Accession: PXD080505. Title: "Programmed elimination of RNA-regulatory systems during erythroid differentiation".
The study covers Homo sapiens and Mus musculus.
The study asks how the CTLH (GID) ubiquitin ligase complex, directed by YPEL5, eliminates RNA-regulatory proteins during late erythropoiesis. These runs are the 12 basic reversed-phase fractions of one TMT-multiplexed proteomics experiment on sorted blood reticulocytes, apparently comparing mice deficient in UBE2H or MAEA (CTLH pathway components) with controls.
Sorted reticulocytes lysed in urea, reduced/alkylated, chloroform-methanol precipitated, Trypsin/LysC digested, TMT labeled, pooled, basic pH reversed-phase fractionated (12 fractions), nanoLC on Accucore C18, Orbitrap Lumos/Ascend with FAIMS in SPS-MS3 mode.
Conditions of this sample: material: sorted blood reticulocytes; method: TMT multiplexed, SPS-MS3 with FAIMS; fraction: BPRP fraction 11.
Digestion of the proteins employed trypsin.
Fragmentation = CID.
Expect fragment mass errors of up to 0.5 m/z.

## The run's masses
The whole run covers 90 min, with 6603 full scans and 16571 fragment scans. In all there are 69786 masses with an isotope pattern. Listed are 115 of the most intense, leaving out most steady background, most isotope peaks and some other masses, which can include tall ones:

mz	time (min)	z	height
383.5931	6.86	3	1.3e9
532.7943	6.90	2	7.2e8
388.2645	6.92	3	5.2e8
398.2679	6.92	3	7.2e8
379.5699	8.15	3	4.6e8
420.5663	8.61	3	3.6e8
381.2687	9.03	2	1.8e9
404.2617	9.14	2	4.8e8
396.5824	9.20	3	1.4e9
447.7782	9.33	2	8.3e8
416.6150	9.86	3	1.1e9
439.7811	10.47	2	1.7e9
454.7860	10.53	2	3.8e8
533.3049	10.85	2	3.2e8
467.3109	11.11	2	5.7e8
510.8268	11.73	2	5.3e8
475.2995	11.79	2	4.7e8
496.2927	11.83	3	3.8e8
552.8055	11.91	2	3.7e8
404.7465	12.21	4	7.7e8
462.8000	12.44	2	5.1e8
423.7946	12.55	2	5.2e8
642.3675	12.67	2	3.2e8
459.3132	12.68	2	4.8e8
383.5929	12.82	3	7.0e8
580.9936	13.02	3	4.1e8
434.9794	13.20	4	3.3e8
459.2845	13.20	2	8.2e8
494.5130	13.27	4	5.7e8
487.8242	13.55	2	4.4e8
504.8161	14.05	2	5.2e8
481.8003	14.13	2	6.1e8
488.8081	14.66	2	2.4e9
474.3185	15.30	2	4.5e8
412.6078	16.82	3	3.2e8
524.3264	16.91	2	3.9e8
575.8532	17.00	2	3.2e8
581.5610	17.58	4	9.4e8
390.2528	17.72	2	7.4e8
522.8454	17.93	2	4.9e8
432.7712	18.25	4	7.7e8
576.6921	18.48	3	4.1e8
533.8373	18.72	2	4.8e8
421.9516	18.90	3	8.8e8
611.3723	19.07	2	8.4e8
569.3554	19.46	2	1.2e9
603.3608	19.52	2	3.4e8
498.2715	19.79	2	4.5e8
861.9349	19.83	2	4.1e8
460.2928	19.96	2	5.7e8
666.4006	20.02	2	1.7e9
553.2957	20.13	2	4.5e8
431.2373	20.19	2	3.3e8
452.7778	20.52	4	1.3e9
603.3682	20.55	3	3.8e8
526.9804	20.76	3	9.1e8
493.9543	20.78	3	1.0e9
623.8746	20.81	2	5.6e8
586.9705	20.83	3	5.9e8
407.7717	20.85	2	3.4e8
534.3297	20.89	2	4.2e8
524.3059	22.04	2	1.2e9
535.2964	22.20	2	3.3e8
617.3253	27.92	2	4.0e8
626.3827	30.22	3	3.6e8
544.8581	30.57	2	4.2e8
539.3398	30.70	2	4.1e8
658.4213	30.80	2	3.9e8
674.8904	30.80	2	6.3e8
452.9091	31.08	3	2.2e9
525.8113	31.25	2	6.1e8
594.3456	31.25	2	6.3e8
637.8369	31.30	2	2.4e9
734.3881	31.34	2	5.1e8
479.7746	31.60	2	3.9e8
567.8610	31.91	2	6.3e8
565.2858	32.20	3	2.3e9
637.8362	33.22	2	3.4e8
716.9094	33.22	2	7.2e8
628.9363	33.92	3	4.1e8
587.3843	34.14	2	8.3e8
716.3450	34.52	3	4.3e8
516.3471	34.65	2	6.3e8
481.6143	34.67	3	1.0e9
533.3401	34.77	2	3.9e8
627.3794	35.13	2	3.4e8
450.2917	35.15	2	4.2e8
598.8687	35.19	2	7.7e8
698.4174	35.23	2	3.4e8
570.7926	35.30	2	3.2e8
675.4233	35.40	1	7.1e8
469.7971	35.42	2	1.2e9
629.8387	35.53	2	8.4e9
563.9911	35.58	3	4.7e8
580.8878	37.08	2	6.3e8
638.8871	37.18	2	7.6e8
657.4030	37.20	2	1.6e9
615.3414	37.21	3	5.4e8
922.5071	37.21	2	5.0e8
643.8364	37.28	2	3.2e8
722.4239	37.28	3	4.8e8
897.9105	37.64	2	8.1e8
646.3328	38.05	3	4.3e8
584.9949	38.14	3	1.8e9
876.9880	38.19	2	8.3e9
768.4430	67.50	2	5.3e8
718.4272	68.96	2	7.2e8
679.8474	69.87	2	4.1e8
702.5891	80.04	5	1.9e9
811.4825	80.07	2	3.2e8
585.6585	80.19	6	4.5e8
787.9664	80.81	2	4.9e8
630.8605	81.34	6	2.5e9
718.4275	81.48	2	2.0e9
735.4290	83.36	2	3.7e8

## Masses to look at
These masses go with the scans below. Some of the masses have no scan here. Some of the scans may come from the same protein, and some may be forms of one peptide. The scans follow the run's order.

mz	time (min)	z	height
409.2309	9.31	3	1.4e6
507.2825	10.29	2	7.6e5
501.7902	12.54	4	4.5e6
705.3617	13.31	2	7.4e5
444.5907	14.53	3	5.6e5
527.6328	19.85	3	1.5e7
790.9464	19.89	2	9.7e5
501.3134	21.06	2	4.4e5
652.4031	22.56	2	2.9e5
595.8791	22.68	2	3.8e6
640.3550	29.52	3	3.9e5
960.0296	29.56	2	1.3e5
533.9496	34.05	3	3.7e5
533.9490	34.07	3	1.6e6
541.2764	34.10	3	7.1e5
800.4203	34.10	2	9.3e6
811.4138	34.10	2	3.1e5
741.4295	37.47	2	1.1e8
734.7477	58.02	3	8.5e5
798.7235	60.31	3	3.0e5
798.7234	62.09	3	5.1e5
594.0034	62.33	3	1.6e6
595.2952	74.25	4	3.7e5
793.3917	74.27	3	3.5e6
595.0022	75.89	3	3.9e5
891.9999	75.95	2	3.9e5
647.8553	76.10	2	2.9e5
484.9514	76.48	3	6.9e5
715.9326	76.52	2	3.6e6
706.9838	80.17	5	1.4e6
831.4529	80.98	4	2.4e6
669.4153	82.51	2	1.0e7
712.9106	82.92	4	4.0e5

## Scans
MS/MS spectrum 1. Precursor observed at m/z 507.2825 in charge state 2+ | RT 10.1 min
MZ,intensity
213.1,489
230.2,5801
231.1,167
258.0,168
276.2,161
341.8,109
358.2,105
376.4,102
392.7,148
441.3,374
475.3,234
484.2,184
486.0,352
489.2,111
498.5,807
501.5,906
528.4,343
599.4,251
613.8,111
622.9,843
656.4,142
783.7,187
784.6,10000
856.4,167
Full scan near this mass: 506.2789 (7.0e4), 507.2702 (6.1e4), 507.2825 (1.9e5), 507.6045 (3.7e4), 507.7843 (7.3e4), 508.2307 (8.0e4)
Annotation: y2 = 230.2 | y5 = 486.0 | b3 = 528.4 | b4 = 599.4 | b6 = 784.6 | y2-NH3 = 213.1 | parent-H2O^2+ = 498.5
Peptide matches:
  [+229.1629]-GLQAGQPN (99%)

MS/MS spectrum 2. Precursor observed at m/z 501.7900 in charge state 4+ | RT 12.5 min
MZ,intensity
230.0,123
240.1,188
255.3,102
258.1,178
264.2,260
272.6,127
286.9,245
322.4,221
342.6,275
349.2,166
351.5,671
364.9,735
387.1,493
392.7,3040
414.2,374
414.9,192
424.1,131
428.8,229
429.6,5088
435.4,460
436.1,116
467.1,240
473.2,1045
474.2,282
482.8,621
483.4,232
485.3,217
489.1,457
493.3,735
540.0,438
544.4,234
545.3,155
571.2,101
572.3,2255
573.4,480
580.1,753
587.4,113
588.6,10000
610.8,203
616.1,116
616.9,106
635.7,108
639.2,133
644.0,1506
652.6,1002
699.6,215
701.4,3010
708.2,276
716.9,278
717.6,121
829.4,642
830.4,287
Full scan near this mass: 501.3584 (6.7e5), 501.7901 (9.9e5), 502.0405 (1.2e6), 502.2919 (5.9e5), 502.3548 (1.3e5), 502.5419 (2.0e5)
Annotation: y6^2+ = 482.8 | y7^2+ = 540.0 | y8^2+ = 588.6 | y8^3+ = 392.7 | y9^2+ = 652.6 | y10^2+ = 716.9 | b2 = 473.2 | b3 = 572.3 | b4 = 701.4 | b5 = 829.4 | y9-NH3^2+ = 644.0 | a3 = 544.4 | b2 13C = 474.2 | b3 13C = 573.4 | b5 13C = 830.4
Peptide matches:
  [+229.1629]-ENVEQPNHVPVK[+229.1629]R (99%)

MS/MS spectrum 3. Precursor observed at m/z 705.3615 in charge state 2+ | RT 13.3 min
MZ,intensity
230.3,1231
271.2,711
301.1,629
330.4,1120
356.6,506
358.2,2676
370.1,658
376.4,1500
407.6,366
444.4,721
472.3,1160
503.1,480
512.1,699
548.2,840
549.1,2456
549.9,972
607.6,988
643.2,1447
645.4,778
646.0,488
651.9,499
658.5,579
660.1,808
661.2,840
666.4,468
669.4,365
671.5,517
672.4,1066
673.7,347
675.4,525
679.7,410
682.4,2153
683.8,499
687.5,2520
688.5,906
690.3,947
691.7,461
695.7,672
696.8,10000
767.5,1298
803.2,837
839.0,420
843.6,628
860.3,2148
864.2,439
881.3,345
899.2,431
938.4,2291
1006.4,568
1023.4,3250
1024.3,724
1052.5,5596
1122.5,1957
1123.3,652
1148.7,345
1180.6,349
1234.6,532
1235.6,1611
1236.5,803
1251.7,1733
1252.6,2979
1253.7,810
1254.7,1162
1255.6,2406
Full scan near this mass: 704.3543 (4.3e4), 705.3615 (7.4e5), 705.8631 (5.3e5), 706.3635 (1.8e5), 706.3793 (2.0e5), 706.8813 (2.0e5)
Annotation: y6 = 767.5 | y7 = 881.3 | y8 = 938.4 | y9 = 1052.5 | b1 = 358.2 | b2 = 472.3 | b4 = 643.2 | b5 = 803.2 | b6 = 860.3 | b7 = 1023.4 | b8 = 1122.5 | b9 = 1235.6 | y2-NH3 = 271.2 | b3-NH3 = 512.1 | b7-NH3 = 1006.4 | a2 = 444.4 | parent-H2O^2+ = 696.8 | b7 13C = 1024.3 | b8 13C = 1123.3 | b9 13C = 1236.5
Peptide matches:
  [+229.1629]-QNGNC[+57.0215]GYVLR (99%)

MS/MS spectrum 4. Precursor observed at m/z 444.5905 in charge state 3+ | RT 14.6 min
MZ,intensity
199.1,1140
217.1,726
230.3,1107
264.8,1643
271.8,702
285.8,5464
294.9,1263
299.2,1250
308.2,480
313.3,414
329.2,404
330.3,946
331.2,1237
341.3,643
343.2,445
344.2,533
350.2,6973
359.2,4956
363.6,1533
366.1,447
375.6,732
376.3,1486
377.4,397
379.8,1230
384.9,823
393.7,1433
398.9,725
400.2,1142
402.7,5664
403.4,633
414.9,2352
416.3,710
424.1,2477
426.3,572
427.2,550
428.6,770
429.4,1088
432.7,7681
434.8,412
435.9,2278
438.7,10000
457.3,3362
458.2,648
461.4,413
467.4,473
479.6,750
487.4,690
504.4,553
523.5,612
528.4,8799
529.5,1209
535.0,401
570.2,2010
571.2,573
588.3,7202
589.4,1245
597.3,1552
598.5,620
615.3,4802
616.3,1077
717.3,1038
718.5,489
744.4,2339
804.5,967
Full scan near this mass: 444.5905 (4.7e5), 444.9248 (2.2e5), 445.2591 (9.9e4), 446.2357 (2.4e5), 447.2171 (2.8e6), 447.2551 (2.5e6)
Annotation: y1 = 376.3 | y3 = 588.3 | y3^2+ = 294.9 | y4 = 717.3 | y4^2+ = 359.2 | y5 = 804.5 | y5^2+ = 402.7 | b1 = 344.2 | b2 = 457.3 | b3 = 528.4 | b3^2+ = 264.8 | b4 = 615.3 | b4^2+ = 308.2 | b5 = 744.4 | y5-H2O^2+ = 393.7 | b4-H2O = 597.3 | b4-H2O^2+ = 299.2 | a2 or y6-H2O^2+ = 429.4 | y1 13C = 377.4 | b2 13C = 458.2 | b3 13C = 529.5 | y3 13C = 589.4 | b4-H2O 13C = 598.5 | b4 13C = 616.3 | y4 13C = 718.5
Peptide matches:
  [+229.1629]-NLASEDPK[+229.1629] (95%)

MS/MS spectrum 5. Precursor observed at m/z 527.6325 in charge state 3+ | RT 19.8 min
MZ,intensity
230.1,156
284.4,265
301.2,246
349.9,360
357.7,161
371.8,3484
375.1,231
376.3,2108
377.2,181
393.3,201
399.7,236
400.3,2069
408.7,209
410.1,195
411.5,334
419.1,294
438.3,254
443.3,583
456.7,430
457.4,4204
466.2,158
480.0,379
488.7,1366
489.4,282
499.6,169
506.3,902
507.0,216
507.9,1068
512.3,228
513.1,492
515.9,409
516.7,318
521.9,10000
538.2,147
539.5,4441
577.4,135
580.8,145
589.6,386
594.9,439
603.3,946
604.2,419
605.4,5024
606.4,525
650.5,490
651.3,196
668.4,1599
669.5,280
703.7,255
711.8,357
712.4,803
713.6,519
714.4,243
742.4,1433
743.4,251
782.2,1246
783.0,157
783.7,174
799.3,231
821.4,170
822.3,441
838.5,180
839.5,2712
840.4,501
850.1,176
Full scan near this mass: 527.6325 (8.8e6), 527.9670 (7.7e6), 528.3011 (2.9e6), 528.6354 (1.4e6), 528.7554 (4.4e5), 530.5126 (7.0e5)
Annotation: y1 = 376.3 | y2 = 539.5 | y3 = 668.4 | y5 = 839.5 | y6^2+ = 488.7 | b1 = 393.3 | b2 = 506.3 | b3 = 605.4 | b4 = 742.4 | b4^2+ = 371.8 | b5^2+ = 400.3 | b6^2+ = 457.4 | b8^2+ = 603.3 | y1 13C = 377.2 | b3 13C = 606.4 | y3 13C = 669.5 | b4 13C = 743.4 | y5 13C = 840.4
Peptide matches:
  [+229.1629]-YLVHGNEYK[+229.1629] (99%)

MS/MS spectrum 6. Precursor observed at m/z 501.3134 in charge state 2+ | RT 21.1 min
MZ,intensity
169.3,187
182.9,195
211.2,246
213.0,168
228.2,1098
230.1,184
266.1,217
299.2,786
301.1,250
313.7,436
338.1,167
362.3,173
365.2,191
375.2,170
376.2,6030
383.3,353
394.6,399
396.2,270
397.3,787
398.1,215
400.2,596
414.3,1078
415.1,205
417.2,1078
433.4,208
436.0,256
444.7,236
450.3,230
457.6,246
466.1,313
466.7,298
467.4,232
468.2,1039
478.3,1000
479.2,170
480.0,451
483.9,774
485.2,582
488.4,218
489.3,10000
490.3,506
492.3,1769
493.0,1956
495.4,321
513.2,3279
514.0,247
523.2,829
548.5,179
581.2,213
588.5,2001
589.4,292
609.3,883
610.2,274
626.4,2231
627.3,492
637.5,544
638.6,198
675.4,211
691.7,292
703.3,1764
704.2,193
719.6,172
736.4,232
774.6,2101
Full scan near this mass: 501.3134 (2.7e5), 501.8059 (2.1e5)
Annotation: y1 = 376.2 | y2 = 489.3 | y3 = 588.5 | y4 = 703.3 | y5 = 774.6 | b2 = 228.2 | b3 = 299.2 | b4 = 414.3 | b5 = 513.2 | b6 = 626.4 | b2-NH3 = 211.2 | b4-H2O = 396.2 | b5-H2O = 495.4 | b6-NH3 = 609.3 | parent-H2O^2+ = 492.3 | b4 13C = 415.1 | y2 13C = 490.3 | y3 13C = 589.4 | b6-NH3 13C = 610.2 | b6 13C = 627.3 | y4 13C = 704.2
Peptide matches:
  LNADVLK[+229.1629] (99%)

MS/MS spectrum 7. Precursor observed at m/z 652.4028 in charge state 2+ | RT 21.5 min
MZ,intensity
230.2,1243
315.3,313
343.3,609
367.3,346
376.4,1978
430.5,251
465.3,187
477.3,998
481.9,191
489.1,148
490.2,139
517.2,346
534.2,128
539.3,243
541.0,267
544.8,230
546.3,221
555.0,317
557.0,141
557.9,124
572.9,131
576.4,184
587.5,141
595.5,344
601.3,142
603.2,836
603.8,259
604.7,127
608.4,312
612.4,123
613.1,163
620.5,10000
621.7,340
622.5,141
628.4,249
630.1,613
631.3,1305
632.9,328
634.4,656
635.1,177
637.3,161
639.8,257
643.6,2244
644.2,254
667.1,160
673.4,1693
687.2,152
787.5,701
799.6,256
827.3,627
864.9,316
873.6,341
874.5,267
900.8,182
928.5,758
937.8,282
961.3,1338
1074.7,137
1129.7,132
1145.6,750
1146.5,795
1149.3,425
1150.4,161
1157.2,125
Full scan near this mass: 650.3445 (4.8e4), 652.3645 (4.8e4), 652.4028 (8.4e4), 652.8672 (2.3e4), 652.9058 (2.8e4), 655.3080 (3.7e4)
Annotation: y1 = 376.4 | y2 = 477.3 | y4 = 673.4 | y5 = 787.5 | y7 = 961.3 | b1 = 343.3 | b3 = 517.2 | b4 = 631.3 | b6 = 827.3 | b7 = 928.5 | a1 = 315.3 | parent-H2O^2+ = 643.6
Peptide matches:
  [+229.1629]-ISSNPVTK[+229.1629] (99%)

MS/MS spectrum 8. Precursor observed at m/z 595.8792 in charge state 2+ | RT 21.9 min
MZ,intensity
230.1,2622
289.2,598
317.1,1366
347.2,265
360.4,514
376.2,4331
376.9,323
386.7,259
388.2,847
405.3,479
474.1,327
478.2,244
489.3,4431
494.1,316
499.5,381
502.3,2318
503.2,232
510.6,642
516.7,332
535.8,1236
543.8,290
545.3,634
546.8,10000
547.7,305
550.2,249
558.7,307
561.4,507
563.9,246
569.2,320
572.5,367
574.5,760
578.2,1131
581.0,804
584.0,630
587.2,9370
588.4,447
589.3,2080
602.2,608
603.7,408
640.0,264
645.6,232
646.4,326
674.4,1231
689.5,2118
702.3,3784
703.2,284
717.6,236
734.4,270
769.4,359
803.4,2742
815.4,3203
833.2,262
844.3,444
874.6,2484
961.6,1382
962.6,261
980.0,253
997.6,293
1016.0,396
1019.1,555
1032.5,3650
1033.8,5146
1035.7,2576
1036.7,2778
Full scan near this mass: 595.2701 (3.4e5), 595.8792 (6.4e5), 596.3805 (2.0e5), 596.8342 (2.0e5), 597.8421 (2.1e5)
Annotation: y1 = 376.2 | y2 = 489.3 | y4 = 689.5 | y5 = 803.4 | y6 = 874.6 | b1 = 317.1 | b2 = 388.2 | b3 = 502.3 | b4 = 589.3 | b5 = 702.3 | b6 = 815.4 | a1 = 289.2 | a3 = 474.1 | a5 = 674.4 | parent-H2O^2+ = 587.2 | b3 13C = 503.2 | b5 13C = 703.2
Peptide matches:
  [+229.1629]-SANSILK[+229.1629] (99%)

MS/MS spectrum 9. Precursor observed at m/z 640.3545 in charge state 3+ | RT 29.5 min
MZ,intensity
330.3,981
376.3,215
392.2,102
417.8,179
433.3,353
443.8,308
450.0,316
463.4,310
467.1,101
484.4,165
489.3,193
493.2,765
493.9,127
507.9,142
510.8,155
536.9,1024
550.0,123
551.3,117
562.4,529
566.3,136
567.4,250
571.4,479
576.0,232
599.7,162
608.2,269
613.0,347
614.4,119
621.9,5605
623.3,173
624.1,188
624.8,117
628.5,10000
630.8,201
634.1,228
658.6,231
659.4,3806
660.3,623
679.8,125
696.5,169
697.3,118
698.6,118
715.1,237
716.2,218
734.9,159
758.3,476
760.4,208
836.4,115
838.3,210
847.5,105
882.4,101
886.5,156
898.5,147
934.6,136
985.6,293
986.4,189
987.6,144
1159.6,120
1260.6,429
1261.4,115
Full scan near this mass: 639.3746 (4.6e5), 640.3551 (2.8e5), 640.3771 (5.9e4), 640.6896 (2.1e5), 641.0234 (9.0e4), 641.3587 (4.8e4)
Annotation: y1 = 376.3 | y2 = 433.3 | y3 = 562.4 | y4 = 659.4 | y4^2+ = 330.3 | y5 = 760.4 | y7 = 934.6 | b7 = 985.6 | b8^2+ = 536.9 | b10 = 1260.6 | b10^2+ = 630.8 | b9-H2O^2+ = 571.4 | b10-H2O^2+ = 621.9 | y4 13C = 660.3 | b10 13C = 1261.4
Peptide matches:
  [+229.1629]-NDNTLVVSSTPEGK[+229.1629] (99%)

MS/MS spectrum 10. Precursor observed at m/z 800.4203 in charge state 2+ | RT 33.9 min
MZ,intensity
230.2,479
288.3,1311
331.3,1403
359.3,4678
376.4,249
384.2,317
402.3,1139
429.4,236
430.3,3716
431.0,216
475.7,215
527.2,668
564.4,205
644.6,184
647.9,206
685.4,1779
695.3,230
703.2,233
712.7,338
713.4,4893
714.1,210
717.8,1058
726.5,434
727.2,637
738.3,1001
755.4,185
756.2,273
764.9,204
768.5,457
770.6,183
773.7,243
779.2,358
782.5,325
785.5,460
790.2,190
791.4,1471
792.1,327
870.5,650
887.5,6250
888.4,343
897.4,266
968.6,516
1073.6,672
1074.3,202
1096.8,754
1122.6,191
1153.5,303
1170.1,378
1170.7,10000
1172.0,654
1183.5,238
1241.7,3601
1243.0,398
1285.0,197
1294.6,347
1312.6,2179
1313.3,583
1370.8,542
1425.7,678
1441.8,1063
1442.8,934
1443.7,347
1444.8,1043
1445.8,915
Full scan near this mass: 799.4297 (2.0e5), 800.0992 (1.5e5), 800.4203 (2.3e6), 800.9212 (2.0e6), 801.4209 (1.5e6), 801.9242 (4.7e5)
Annotation: y2 = 288.3 | y8 = 887.5 | y9 = 1073.6 | y10 = 1170.7 | y11 = 1241.7 | b1 = 359.3 | b2 = 430.3 | b3 = 527.2 | b4 = 713.4 | b6 = 897.4 | b7 = 968.6 | b9 = 1183.5 | b10 = 1312.6 | b11 = 1425.7 | y8-NH3 = 870.5 | y10-NH3 = 1153.5 | b4-H2O = 695.3 | b10-H2O = 1294.6 | a1 = 331.3 | a2 = 402.3 | a5 = 782.5 | a4 or y6-H2O = 685.4 | parent-H2O^2+ = 791.4 | y8 13C = 888.4
Peptide matches:
  [+229.1629]-EAPWPSAQSEIR (99%)

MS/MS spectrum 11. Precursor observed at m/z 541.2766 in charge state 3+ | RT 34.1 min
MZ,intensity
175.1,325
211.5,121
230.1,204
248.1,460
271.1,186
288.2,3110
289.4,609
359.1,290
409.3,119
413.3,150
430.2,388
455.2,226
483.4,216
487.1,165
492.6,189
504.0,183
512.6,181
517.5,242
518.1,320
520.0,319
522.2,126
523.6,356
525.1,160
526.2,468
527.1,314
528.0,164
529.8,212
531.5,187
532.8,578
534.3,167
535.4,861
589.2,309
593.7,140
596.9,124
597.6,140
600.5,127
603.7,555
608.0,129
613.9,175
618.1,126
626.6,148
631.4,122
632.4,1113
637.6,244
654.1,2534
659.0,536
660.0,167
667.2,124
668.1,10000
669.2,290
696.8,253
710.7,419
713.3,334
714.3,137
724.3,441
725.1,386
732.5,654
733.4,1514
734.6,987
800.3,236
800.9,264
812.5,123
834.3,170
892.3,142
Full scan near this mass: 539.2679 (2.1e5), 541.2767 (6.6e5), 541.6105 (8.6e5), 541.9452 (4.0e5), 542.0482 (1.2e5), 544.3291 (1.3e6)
Relative to scan 10, the neutral mass is about 21.98 Da heavier. Shared peaks include scan 10's b1, b2, b4 and y2.
Annotation: y1 = 175.1 | y2 = 288.2 | y4 = 526.2 | y5 = 654.1 | y8^2+ = 455.2 | y11^2+ = 632.4 | b1 = 359.1 | b2 = 430.2 | b4 = 713.3 | b10^2+ = 668.1 | b11^2+ = 724.3 | parent-H2O^3+ = 535.4 | b4 13C = 714.3
Peptide matches:
  [+229.1629]-EAPWPSAQSEIR + a sodium ion in place of a proton (+21.982 Da) (site open) (90%)

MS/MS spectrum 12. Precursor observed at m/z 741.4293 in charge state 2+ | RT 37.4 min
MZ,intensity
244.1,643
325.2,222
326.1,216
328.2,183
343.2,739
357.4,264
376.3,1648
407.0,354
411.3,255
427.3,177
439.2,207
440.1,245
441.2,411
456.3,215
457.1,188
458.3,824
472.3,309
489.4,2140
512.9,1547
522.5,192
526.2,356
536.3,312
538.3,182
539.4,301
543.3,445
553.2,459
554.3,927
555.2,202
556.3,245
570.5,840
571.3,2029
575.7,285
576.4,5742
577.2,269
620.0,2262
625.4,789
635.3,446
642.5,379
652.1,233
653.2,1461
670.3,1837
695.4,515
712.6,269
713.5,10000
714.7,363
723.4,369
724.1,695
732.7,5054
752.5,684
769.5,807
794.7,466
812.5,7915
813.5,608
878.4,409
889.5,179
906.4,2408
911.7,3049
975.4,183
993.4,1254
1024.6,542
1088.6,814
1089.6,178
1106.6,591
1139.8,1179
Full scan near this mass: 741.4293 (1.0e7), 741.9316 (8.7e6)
Annotation: y1 = 376.3 | y2 = 489.4 | y3 = 576.4 | y4 = 713.5 | y5 = 812.5 | y5^2+ = 407.0 | y6 = 911.7 | y6^2+ = 456.3 | y7 = 1024.6 | y7^2+ = 512.9 | y8 = 1139.8 | y8^2+ = 570.5 | y9^2+ = 620.0 | b2 = 244.1 | b3 = 343.2 | b4 = 458.3 | b5 = 571.3 | b6 = 670.3 | b7 = 769.5 | b8 = 906.4 | b9 = 993.4 | b10 = 1106.6 | y2-NH3 = 472.3 | y4-H2O = 695.4 | b3-H2O = 325.2 | b4-NH3 = 441.2 | b5-H2O = 553.2 | b5-NH3 = 554.3 | b6-NH3 = 653.2 | b7-NH3 = 752.5 | b8-NH3 = 889.5 | b9-H2O = 975.4 | b10-H2O = 1088.6 | a5 = 543.3 | a6 = 642.5 | parent-H2O^2+ = 732.7 | b5-NH3 13C = 555.2 | y3 13C = 577.2 | y4 13C = 714.7 | y5 13C = 813.5
Peptide matches:
  NEVDLVVHSLK[+229.1629] (99%)

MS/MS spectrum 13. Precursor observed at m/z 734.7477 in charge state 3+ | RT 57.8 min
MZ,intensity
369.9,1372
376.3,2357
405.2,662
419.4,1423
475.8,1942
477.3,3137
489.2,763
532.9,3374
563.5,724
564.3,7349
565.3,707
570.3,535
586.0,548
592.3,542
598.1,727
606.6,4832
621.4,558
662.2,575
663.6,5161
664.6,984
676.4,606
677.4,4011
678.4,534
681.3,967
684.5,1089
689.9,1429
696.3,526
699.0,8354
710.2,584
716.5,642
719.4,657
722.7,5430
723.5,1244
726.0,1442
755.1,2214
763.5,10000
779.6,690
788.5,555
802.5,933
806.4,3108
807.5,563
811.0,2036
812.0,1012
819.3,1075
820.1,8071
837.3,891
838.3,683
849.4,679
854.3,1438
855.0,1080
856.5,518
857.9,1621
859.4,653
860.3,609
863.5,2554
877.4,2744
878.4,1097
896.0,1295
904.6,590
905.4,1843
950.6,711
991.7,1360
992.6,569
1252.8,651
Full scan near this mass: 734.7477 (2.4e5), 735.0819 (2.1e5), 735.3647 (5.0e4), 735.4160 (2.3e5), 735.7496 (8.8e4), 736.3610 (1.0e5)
Annotation: y1 = 376.3 | y2 = 477.3 | y3 = 564.3 | y4 = 677.4 | y5 = 806.4 | y6 = 877.4 | y8^2+ = 570.3 | b4 = 681.3 | b5^2+ = 369.9 | b6 = 837.3 | b6^2+ = 419.4 | b7 = 950.6 | b7^2+ = 475.8 | b8^2+ = 532.9 | b9^2+ = 606.6 | b10^2+ = 663.6 | b11^2+ = 699.0 | b12^2+ = 763.5 | b13^2+ = 820.1 | b14^2+ = 863.5 | y5-H2O = 788.5 | b11-H2O^2+ = 689.9 | b13-H2O^2+ = 811.0 | b15-NH3^2+ or b15-H2O^2+ = 905.4 | y3 13C = 565.3 | y4 13C = 678.4 | y5 13C = 807.5 | y6 13C = 878.4
Peptide matches:
  [+229.1629]-VQSHGVLNFNAELSTK[+229.1629] (99%)

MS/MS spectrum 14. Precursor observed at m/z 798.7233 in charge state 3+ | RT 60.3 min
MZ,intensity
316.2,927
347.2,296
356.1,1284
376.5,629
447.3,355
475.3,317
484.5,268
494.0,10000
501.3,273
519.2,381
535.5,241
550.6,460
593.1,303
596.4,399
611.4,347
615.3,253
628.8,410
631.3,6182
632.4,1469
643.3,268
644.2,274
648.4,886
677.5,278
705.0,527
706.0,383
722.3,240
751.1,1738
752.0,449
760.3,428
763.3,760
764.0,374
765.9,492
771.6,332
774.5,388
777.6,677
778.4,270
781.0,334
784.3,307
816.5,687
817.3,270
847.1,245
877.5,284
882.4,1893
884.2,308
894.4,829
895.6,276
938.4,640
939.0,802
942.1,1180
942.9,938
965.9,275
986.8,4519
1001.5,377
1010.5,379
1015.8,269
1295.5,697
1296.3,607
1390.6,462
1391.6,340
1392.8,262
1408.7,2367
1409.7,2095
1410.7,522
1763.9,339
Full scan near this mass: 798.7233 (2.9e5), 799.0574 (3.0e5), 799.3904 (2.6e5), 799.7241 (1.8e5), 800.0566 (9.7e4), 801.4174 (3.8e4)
Annotation: y1 = 376.5 | y2 = 447.3 | y4 = 631.3 | y4^2+ = 316.2 | y5 = 760.3 | y7 = 986.8 | y7^2+ = 494.0 | y12^2+ = 722.3 | y13^2+ = 751.1 | y14^2+ = 816.5 | b5 = 519.2 | b7 = 763.3 | b8 = 894.4 | b13 = 1295.5 | b13^2+ = 648.4 | b14 = 1408.7 | b14^2+ = 705.0 | b17 = 1763.9 | b5-H2O = 501.3 | b6-NH3 = 615.3 | b8-NH3 = 877.5 | b14-H2O = 1390.6 | b17^2+ or y15^2+ = 882.4 | b13 13C = 1296.3 | b14-H2O 13C = 1391.6 | b14 13C = 1409.7
Peptide matches:
  NGM[+15.9949]TVLMMGSADALPEEPSAK[+229.1629] (99%)

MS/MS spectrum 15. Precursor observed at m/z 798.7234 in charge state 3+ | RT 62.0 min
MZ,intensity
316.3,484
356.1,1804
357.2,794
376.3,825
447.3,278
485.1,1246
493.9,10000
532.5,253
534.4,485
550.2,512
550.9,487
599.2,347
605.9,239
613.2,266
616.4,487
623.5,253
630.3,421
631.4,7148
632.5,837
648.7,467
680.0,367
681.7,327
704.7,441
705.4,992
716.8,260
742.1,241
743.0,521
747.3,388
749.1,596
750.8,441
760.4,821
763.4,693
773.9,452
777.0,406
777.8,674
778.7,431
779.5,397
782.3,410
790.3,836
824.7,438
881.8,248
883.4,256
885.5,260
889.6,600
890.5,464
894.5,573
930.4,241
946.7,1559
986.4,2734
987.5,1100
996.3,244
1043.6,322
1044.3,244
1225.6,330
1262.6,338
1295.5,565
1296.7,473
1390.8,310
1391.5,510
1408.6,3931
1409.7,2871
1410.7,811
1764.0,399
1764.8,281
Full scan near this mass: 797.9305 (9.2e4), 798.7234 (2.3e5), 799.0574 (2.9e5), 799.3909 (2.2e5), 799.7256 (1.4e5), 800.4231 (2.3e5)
The same precursor as scan 14, but 2 min later. A modification may sit on another residue here, which would move the fragments between the two sites. The peaks in common include scan 14's y1, y2, y4, y4^2+, y5, y7, y7^2+ and y13^2+.
Annotation: y1 = 376.3 | y2 = 447.3 | y3 = 534.4 | y4 = 631.4 | y4^2+ = 316.3 | y5 = 760.4 | y6 = 889.6 | y7 = 986.4 | y7^2+ = 493.9 | y13^2+ = 750.8 | y14^2+ = 824.7 | y16^2+ = 946.7 | y17^2+ = 996.3 | b6 = 616.4 | b7 = 747.3 | b8 = 894.5 | b13 = 1295.5 | b14 = 1408.6 | b5-H2O or y7-H2O^2+ = 485.1 | y4 13C = 632.5 | y7 13C = 987.5 | b14 13C = 1409.7
Peptide matches:
  NGMTVLMM[+15.9949]GSADALPEEPSAK[+229.1629] (55%)
  NGMTVLM[+15.9949]MGSADALPEEPSAK[+229.1629] (40%)

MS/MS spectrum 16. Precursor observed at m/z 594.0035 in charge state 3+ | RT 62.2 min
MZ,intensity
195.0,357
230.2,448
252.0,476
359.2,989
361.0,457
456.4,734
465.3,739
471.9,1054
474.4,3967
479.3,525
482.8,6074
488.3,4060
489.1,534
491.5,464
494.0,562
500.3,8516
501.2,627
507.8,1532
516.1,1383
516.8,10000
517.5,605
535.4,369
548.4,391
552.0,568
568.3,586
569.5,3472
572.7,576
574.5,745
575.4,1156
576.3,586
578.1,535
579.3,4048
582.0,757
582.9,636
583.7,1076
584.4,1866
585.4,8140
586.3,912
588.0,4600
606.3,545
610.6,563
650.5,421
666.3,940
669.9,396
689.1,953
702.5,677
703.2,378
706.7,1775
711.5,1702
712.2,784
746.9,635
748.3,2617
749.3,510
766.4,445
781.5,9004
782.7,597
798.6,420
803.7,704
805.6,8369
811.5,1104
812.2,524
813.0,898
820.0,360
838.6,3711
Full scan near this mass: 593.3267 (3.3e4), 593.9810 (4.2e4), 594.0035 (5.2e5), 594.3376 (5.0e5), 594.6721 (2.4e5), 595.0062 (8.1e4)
Annotation: y3 = 359.2 | y4 = 488.3 | y5 = 585.4 | y6 = 748.3 | y7 = 805.6 | y8^2+ = 471.9 | y9^2+ = 500.3 | y11^2+ = 606.3 | b2 = 456.4 | b3 = 569.5 | b5 = 781.5 | b6 = 838.6 | b8^2+ = 516.8 | b11^2+ = 711.5 | b12^2+ = 746.9 | b13^2+ = 803.7 | y5-NH3 = 568.3 | b8-H2O^2+ = 507.8 | parent-H2O^3+ = 588.0 | y5 13C = 586.3 | y6 13C = 749.3
Peptide matches:
  [+229.1629]-LLLPDGHGYPEALR (99%)

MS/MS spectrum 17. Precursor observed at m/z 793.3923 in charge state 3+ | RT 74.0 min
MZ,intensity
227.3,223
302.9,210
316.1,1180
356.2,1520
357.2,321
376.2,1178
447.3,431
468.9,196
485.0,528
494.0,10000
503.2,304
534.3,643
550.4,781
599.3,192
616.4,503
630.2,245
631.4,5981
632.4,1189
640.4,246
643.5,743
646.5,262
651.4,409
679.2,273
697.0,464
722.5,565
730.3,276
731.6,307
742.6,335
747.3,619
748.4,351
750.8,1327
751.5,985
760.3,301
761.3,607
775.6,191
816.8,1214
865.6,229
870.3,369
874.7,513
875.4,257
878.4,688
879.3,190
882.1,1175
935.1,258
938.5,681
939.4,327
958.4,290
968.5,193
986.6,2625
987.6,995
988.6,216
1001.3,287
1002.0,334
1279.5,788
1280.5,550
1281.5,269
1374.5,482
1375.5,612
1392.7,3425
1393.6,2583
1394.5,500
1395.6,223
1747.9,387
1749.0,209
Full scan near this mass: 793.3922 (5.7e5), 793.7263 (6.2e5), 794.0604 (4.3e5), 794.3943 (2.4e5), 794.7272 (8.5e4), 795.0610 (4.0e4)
Against scan 14, this peptide measures about 15.99 Da lighter. Shared peaks include that scan's y4, y4^2+, y5, y7, y7^2+, y12^2+, y13^2+ and y14^2+. Shifted by that mass, divided by the ion's charge: scan 14's b5 to 503.2, b7 to 747.3, b8 to 878.4, b13 to 1279.5, b13^2+ to 640.4.
Annotation: y1 = 376.2 | y2 = 447.3 | y3 = 534.3 | y4 = 631.4 | y4^2+ = 316.1 | y5 = 760.3 | y7 = 986.6 | y7^2+ = 494.0 | y8^2+ = 550.4 | y10^2+ = 643.5 | y12^2+ = 722.5 | y13^2+ = 750.8 | y14^2+ = 816.8 | y15^2+ = 882.1 | y16^2+ = 938.5 | b5 = 503.2 | b6 = 616.4 | b7 = 747.3 | b8 = 878.4 | b13 = 1279.5 | b13^2+ = 640.4 | b14 = 1392.7 | b14^2+ = 697.0 | b17 = 1747.9 | b20^2+ = 1002.0 | y7-H2O = 968.5 | b7-NH3 = 730.3 | b14-H2O = 1374.5 | y4 13C = 632.4 | b7 13C = 748.4 | b8 13C = 879.3 | y7 13C = 987.6 | b13 13C = 1280.5 | b14 13C = 1393.6 | b17 13C = 1749.0
Peptide matches:
  NGMTVLMMGSADALPEEPSAK[+229.1629] (99%)

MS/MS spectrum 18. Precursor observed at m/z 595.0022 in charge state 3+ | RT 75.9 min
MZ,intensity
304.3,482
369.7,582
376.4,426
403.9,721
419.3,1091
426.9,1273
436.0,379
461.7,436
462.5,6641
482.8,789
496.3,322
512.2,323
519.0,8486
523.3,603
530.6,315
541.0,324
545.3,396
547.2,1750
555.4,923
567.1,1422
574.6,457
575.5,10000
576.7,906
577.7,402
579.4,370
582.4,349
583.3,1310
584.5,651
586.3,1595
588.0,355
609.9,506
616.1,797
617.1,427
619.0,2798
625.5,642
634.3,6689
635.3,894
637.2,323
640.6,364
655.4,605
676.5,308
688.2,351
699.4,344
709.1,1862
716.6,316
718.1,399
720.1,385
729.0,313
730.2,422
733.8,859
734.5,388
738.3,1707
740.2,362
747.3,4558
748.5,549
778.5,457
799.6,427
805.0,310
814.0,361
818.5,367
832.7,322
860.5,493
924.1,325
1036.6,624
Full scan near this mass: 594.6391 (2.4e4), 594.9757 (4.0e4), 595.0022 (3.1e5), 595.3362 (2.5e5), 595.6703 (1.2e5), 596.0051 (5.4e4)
Annotation: y2 = 304.3 | y3 = 419.3 | y4 = 547.2 | y5 = 634.3 | y6 = 747.3 | y7 = 860.5 | y9^2+ = 523.3 | b4 = 625.5 | b5 = 738.3 | b6^2+ = 426.9 | b7^2+ = 462.5 | b8 = 1036.6 | b8^2+ = 519.0 | b9^2+ = 575.5 | b10^2+ = 619.0 | y5 13C = 635.3 | y6 13C = 748.5
Peptide matches:
  [+229.1629]-NLPAINALISQDER (99%)

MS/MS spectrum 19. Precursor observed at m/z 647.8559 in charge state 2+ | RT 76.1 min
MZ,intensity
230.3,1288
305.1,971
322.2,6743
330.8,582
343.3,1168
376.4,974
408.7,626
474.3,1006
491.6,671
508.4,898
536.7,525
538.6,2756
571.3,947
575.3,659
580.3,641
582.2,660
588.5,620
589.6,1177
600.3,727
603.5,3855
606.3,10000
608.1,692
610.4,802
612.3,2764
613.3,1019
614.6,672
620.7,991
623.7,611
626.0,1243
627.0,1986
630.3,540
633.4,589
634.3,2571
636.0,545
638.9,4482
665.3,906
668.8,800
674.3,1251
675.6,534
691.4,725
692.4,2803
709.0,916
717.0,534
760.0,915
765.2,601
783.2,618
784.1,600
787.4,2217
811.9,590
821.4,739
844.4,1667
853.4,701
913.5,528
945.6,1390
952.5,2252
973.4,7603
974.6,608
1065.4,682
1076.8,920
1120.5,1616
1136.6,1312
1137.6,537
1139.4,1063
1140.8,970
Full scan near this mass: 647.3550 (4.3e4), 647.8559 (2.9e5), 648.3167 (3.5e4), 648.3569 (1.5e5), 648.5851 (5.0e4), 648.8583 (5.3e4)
Annotation: y2 = 322.2 | y4 = 508.4 | y6 = 692.4 | y7 = 821.4 | y8 = 952.5 | b1 = 343.3 | b2 = 474.3 | b3 = 603.5 | b4 = 674.3 | b5 = 787.4 | b6 = 844.4 | b7 = 973.4 | b8 = 1120.5 | y2-NH3 = 305.1 | a3 = 575.3 | parent-H2O^2+ = 638.9 | b7 13C = 974.6
Peptide matches:
  [+229.1629]-LMEALGEFR (99%)

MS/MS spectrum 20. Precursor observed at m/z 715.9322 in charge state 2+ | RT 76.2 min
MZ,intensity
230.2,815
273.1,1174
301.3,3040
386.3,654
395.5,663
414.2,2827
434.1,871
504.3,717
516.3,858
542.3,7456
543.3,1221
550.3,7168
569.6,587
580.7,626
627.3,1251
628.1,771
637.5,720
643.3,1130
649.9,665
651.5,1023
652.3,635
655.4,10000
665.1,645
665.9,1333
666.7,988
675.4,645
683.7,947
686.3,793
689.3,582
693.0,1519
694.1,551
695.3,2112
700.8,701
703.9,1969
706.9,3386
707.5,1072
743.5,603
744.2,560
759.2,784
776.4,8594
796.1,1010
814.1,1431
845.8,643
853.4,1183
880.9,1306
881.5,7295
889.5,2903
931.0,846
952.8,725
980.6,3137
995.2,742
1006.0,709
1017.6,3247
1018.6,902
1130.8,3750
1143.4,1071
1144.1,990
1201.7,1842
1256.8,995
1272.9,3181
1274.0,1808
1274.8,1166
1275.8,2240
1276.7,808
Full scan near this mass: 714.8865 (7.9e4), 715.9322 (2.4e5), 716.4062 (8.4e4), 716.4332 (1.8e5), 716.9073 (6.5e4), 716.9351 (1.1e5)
Annotation: y4 = 550.3 | y6 = 776.4 | y7 = 889.5 | y8 = 1017.6 | y9 = 1130.8 | b1 = 301.3 | b2 = 414.2 | b3 = 542.3 | b4 = 655.4 | b6 = 881.5 | b7 = 980.6 | b9 = 1256.8 | b4-H2O = 637.5 | a1 = 273.1 | a2 = 386.3 | parent-H2O^2+ = 706.9 | b3 13C = 543.3 | y8 13C = 1018.6
Peptide matches:
  [+229.1629]-ALQIPEVYLR (99%)

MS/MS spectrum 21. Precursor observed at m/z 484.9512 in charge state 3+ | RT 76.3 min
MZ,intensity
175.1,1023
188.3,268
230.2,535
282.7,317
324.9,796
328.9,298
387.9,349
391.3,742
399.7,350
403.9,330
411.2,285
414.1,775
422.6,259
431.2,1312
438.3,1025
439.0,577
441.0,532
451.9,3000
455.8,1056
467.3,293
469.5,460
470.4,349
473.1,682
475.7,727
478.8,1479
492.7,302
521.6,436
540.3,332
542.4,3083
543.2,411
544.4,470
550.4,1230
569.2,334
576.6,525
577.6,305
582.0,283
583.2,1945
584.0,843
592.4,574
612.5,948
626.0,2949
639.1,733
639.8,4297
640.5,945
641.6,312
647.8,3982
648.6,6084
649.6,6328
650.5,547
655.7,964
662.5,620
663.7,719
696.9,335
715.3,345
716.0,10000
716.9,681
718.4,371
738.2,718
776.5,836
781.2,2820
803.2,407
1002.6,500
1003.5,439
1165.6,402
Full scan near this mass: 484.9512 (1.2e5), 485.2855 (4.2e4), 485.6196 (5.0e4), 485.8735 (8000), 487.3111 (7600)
Annotation: y1 = 175.1 | y4 = 550.4 | y6^2+ = 399.7 | b3 = 542.4 | b4 = 655.7 | b7 = 1002.6 | b8 = 1165.6 | b8^2+ = 583.2 | b9^2+ = 639.8 | b3 13C = 543.2
Peptide matches:
  [+229.1629]-ALQIPEVYLR and a sodium ion in place of a proton (+21.982 Da), position not fixed by the fragments (40%)

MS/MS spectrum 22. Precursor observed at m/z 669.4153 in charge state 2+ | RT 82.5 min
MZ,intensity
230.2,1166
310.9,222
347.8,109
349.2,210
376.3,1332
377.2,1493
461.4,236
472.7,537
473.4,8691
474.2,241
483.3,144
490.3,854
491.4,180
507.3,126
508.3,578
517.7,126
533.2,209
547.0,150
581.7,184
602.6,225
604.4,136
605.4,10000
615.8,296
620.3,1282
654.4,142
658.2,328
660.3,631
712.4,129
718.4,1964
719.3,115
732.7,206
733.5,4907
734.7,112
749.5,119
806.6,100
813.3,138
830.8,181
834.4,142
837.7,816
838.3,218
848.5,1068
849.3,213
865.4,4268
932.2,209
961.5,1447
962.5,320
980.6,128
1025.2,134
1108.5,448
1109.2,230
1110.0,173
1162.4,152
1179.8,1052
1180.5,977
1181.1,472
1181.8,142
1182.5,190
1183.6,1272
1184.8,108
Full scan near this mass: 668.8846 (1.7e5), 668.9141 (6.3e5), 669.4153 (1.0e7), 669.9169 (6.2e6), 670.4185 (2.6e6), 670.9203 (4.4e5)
Annotation: y1 = 376.3 | y2 = 473.4 | y3 = 620.3 | y4 = 733.5 | y5 = 848.5 | y6 = 961.5 | b1 = 377.2 | b2 = 490.3 | b3 = 605.4 | b4 = 718.4 | b5 = 865.4 | b6 = 962.5 | a1 = 349.2 | parent-H2O^2+ = 660.3 | y2 13C = 474.2 | b2 13C = 491.4 | b4 13C = 719.3 | y5 13C = 849.3
Peptide matches:
  [+229.1629]-FLDLFPK[+229.1629] (70%)
  [+229.1629]-FLDIFPK[+229.1629] (30%)

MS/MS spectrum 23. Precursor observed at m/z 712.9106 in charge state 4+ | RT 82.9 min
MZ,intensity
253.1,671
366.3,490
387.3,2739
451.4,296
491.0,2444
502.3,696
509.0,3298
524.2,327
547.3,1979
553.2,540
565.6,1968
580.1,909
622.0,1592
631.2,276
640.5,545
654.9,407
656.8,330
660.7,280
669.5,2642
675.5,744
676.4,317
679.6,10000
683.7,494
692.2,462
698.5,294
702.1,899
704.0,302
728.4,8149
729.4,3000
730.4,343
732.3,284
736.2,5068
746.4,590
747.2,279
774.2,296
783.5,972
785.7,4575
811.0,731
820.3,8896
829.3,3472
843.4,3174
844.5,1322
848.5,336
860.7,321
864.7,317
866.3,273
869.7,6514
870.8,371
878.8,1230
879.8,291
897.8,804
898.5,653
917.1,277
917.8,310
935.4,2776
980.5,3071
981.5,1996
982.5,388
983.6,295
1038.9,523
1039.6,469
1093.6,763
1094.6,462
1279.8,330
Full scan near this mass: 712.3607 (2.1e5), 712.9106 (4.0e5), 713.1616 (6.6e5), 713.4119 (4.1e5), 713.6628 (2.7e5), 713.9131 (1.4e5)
Annotation: y4 = 502.3 | y6 = 728.4 | y7 = 843.4 | y8 = 980.5 | y8^2+ = 491.0 | y9 = 1093.6 | y9^2+ = 547.3 | y11 = 1279.8 | y13^2+ = 746.4 | y15^2+ = 860.7 | y16^2+ = 917.1 | y18^2+ = 1038.9 | b3^2+ = 387.3 | b4^2+ = 451.4 | b5^2+ = 509.0 | b6^2+ = 565.6 | b7^2+ = 622.0 | b8^2+ = 679.6 | b9^2+ = 736.2 | b10^2+ = 785.7 | b11^2+ = 829.3 | b12^2+ = 878.8 | b13^2+ = 935.4 | b14^3+ = 669.5 | b17^3+ = 783.5 | b11-H2O^2+ = 820.3 | b12-H2O^2+ = 869.7 | b15-H2O^3+ or b15-NH3^3+ = 702.1 | y6 13C = 729.4 | y7 13C = 844.5 | y8 13C = 981.5 | y9 13C = 1094.6
Peptide matches:
  [+229.1629]-AK[+229.1629]DQDILDLVSVLHDPETLLR (99%)

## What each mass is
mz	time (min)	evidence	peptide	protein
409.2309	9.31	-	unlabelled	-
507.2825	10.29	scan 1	[+229.1629]-GLQAGQPN	Rnf213
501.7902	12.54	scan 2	[+229.1629]-ENVEQPNHVPVK[+229.1629]R	Plcl2
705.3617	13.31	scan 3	[+229.1629]-QNGNC[+57.0215]GYVLR	Plcl2
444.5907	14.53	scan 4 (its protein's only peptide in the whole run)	[+229.1629]-NLASEDPK[+229.1629]	RAD54L2 (rests on one peptide)
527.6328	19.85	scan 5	[+229.1629]-YLVHGNEYK[+229.1629]	Rnf213
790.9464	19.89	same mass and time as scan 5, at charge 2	[+229.1629]-YLVHGNEYK[+229.1629]	Rnf213
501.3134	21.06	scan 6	LNADVLK[+229.1629]	Gapvd1
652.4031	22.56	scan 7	[+229.1629]-ISSNPVTK[+229.1629]	Rnf213
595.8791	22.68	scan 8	[+229.1629]-SANSILK[+229.1629]	Rnf213
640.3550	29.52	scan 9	[+229.1629]-NDNTLVVSSTPEGK[+229.1629]	Rnf213
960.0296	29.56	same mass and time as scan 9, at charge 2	[+229.1629]-NDNTLVVSSTPEGK[+229.1629]	Rnf213
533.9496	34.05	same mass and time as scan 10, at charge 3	[+229.1629]-EAPWPSAQSEIR	Gapvd1
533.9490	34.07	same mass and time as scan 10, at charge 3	[+229.1629]-EAPWPSAQSEIR	Gapvd1
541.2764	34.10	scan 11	[+229.1629]-EAPWPSAQSEIR and a sodium ion in place of a proton (+21.982 Da), position not fixed by the fragments	Gapvd1
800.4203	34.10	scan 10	[+229.1629]-EAPWPSAQSEIR	Gapvd1
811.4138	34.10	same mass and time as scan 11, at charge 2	[+229.1629]-EAPWPSAQSEIR + a sodium ion in place of a proton (+21.982 Da) (site open)	Gapvd1
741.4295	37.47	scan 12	NEVDLVVHSLK[+229.1629]	Hmbs
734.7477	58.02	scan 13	[+229.1629]-VQSHGVLNFNAELSTK[+229.1629]	Rnf213
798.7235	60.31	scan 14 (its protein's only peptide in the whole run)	NGM[+15.9949]TVLMMGSADALPEEPSAK[+229.1629]	Usp14 (rests on one peptide)
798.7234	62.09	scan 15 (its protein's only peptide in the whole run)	NGMTVLMM[+15.9949]GSADALPEEPSAK[+229.1629] (site uncertain)	Usp14 (rests on one peptide)
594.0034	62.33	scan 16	[+229.1629]-LLLPDGHGYPEALR	Rnf213
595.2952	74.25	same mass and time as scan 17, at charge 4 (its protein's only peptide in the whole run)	NGMTVLMMGSADALPEEPSAK[+229.1629]	Usp14 (rests on one peptide)
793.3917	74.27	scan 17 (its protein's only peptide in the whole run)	NGMTVLMMGSADALPEEPSAK[+229.1629]	Usp14 (rests on one peptide)
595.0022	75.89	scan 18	[+229.1629]-NLPAINALISQDER	Rnf213
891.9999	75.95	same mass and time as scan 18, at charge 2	[+229.1629]-NLPAINALISQDER	Rnf213
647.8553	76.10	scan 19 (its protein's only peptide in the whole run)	[+229.1629]-LMEALGEFR	Fnip2 (rests on one peptide)
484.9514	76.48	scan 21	[+229.1629]-ALQIPEVYLR with a sodium ion in place of a proton (+21.982 Da) (unlocalised) (only a guess)	Gapvd1, if the peptide is right
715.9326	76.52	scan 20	[+229.1629]-ALQIPEVYLR	Gapvd1
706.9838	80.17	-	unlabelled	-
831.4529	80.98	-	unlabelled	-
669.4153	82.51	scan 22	[+229.1629]-FLDLFPK[+229.1629] (I or L uncertain)	Rnf213
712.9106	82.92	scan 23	[+229.1629]-AK[+229.1629]DQDILDLVSVLHDPETLLR	Hmbs

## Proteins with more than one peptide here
- Scans 1, 5, 7, 8, 9, 13, 16, 18 and 22: 9 peptides of E3 ubiquitin-protein ligase RNF213 (Rnf213, E9Q555). These scans cover residues 37-50, 1528-1541, 1786-1793, 2084-2090, 4273-4281, 4380-4386, 4599-4614 and 4638-4659 of its 5148 residues.
- Scans 2 and 3: 2 peptides of Inactive phospholipase C-like protein 2 (Plcl2, Q8K394). These scans cover residues 600-612 and 721-730 of its 1128 residues.
- Scans 6, 10, 11 and 20: 3 peptides of GTPase-activating protein and VPS9 domain-containing protein 1 (Gapvd1, Q6PAR5). These scans cover residues 30-36 and 1341-1362 of its 1458 residues. Scan 21 may belong here too.
- Scans 12 and 23: 2 peptides of Porphobilinogen deaminase (Hmbs, P22907). These scans cover residues 88-98 and 226-246 of its 361 residues.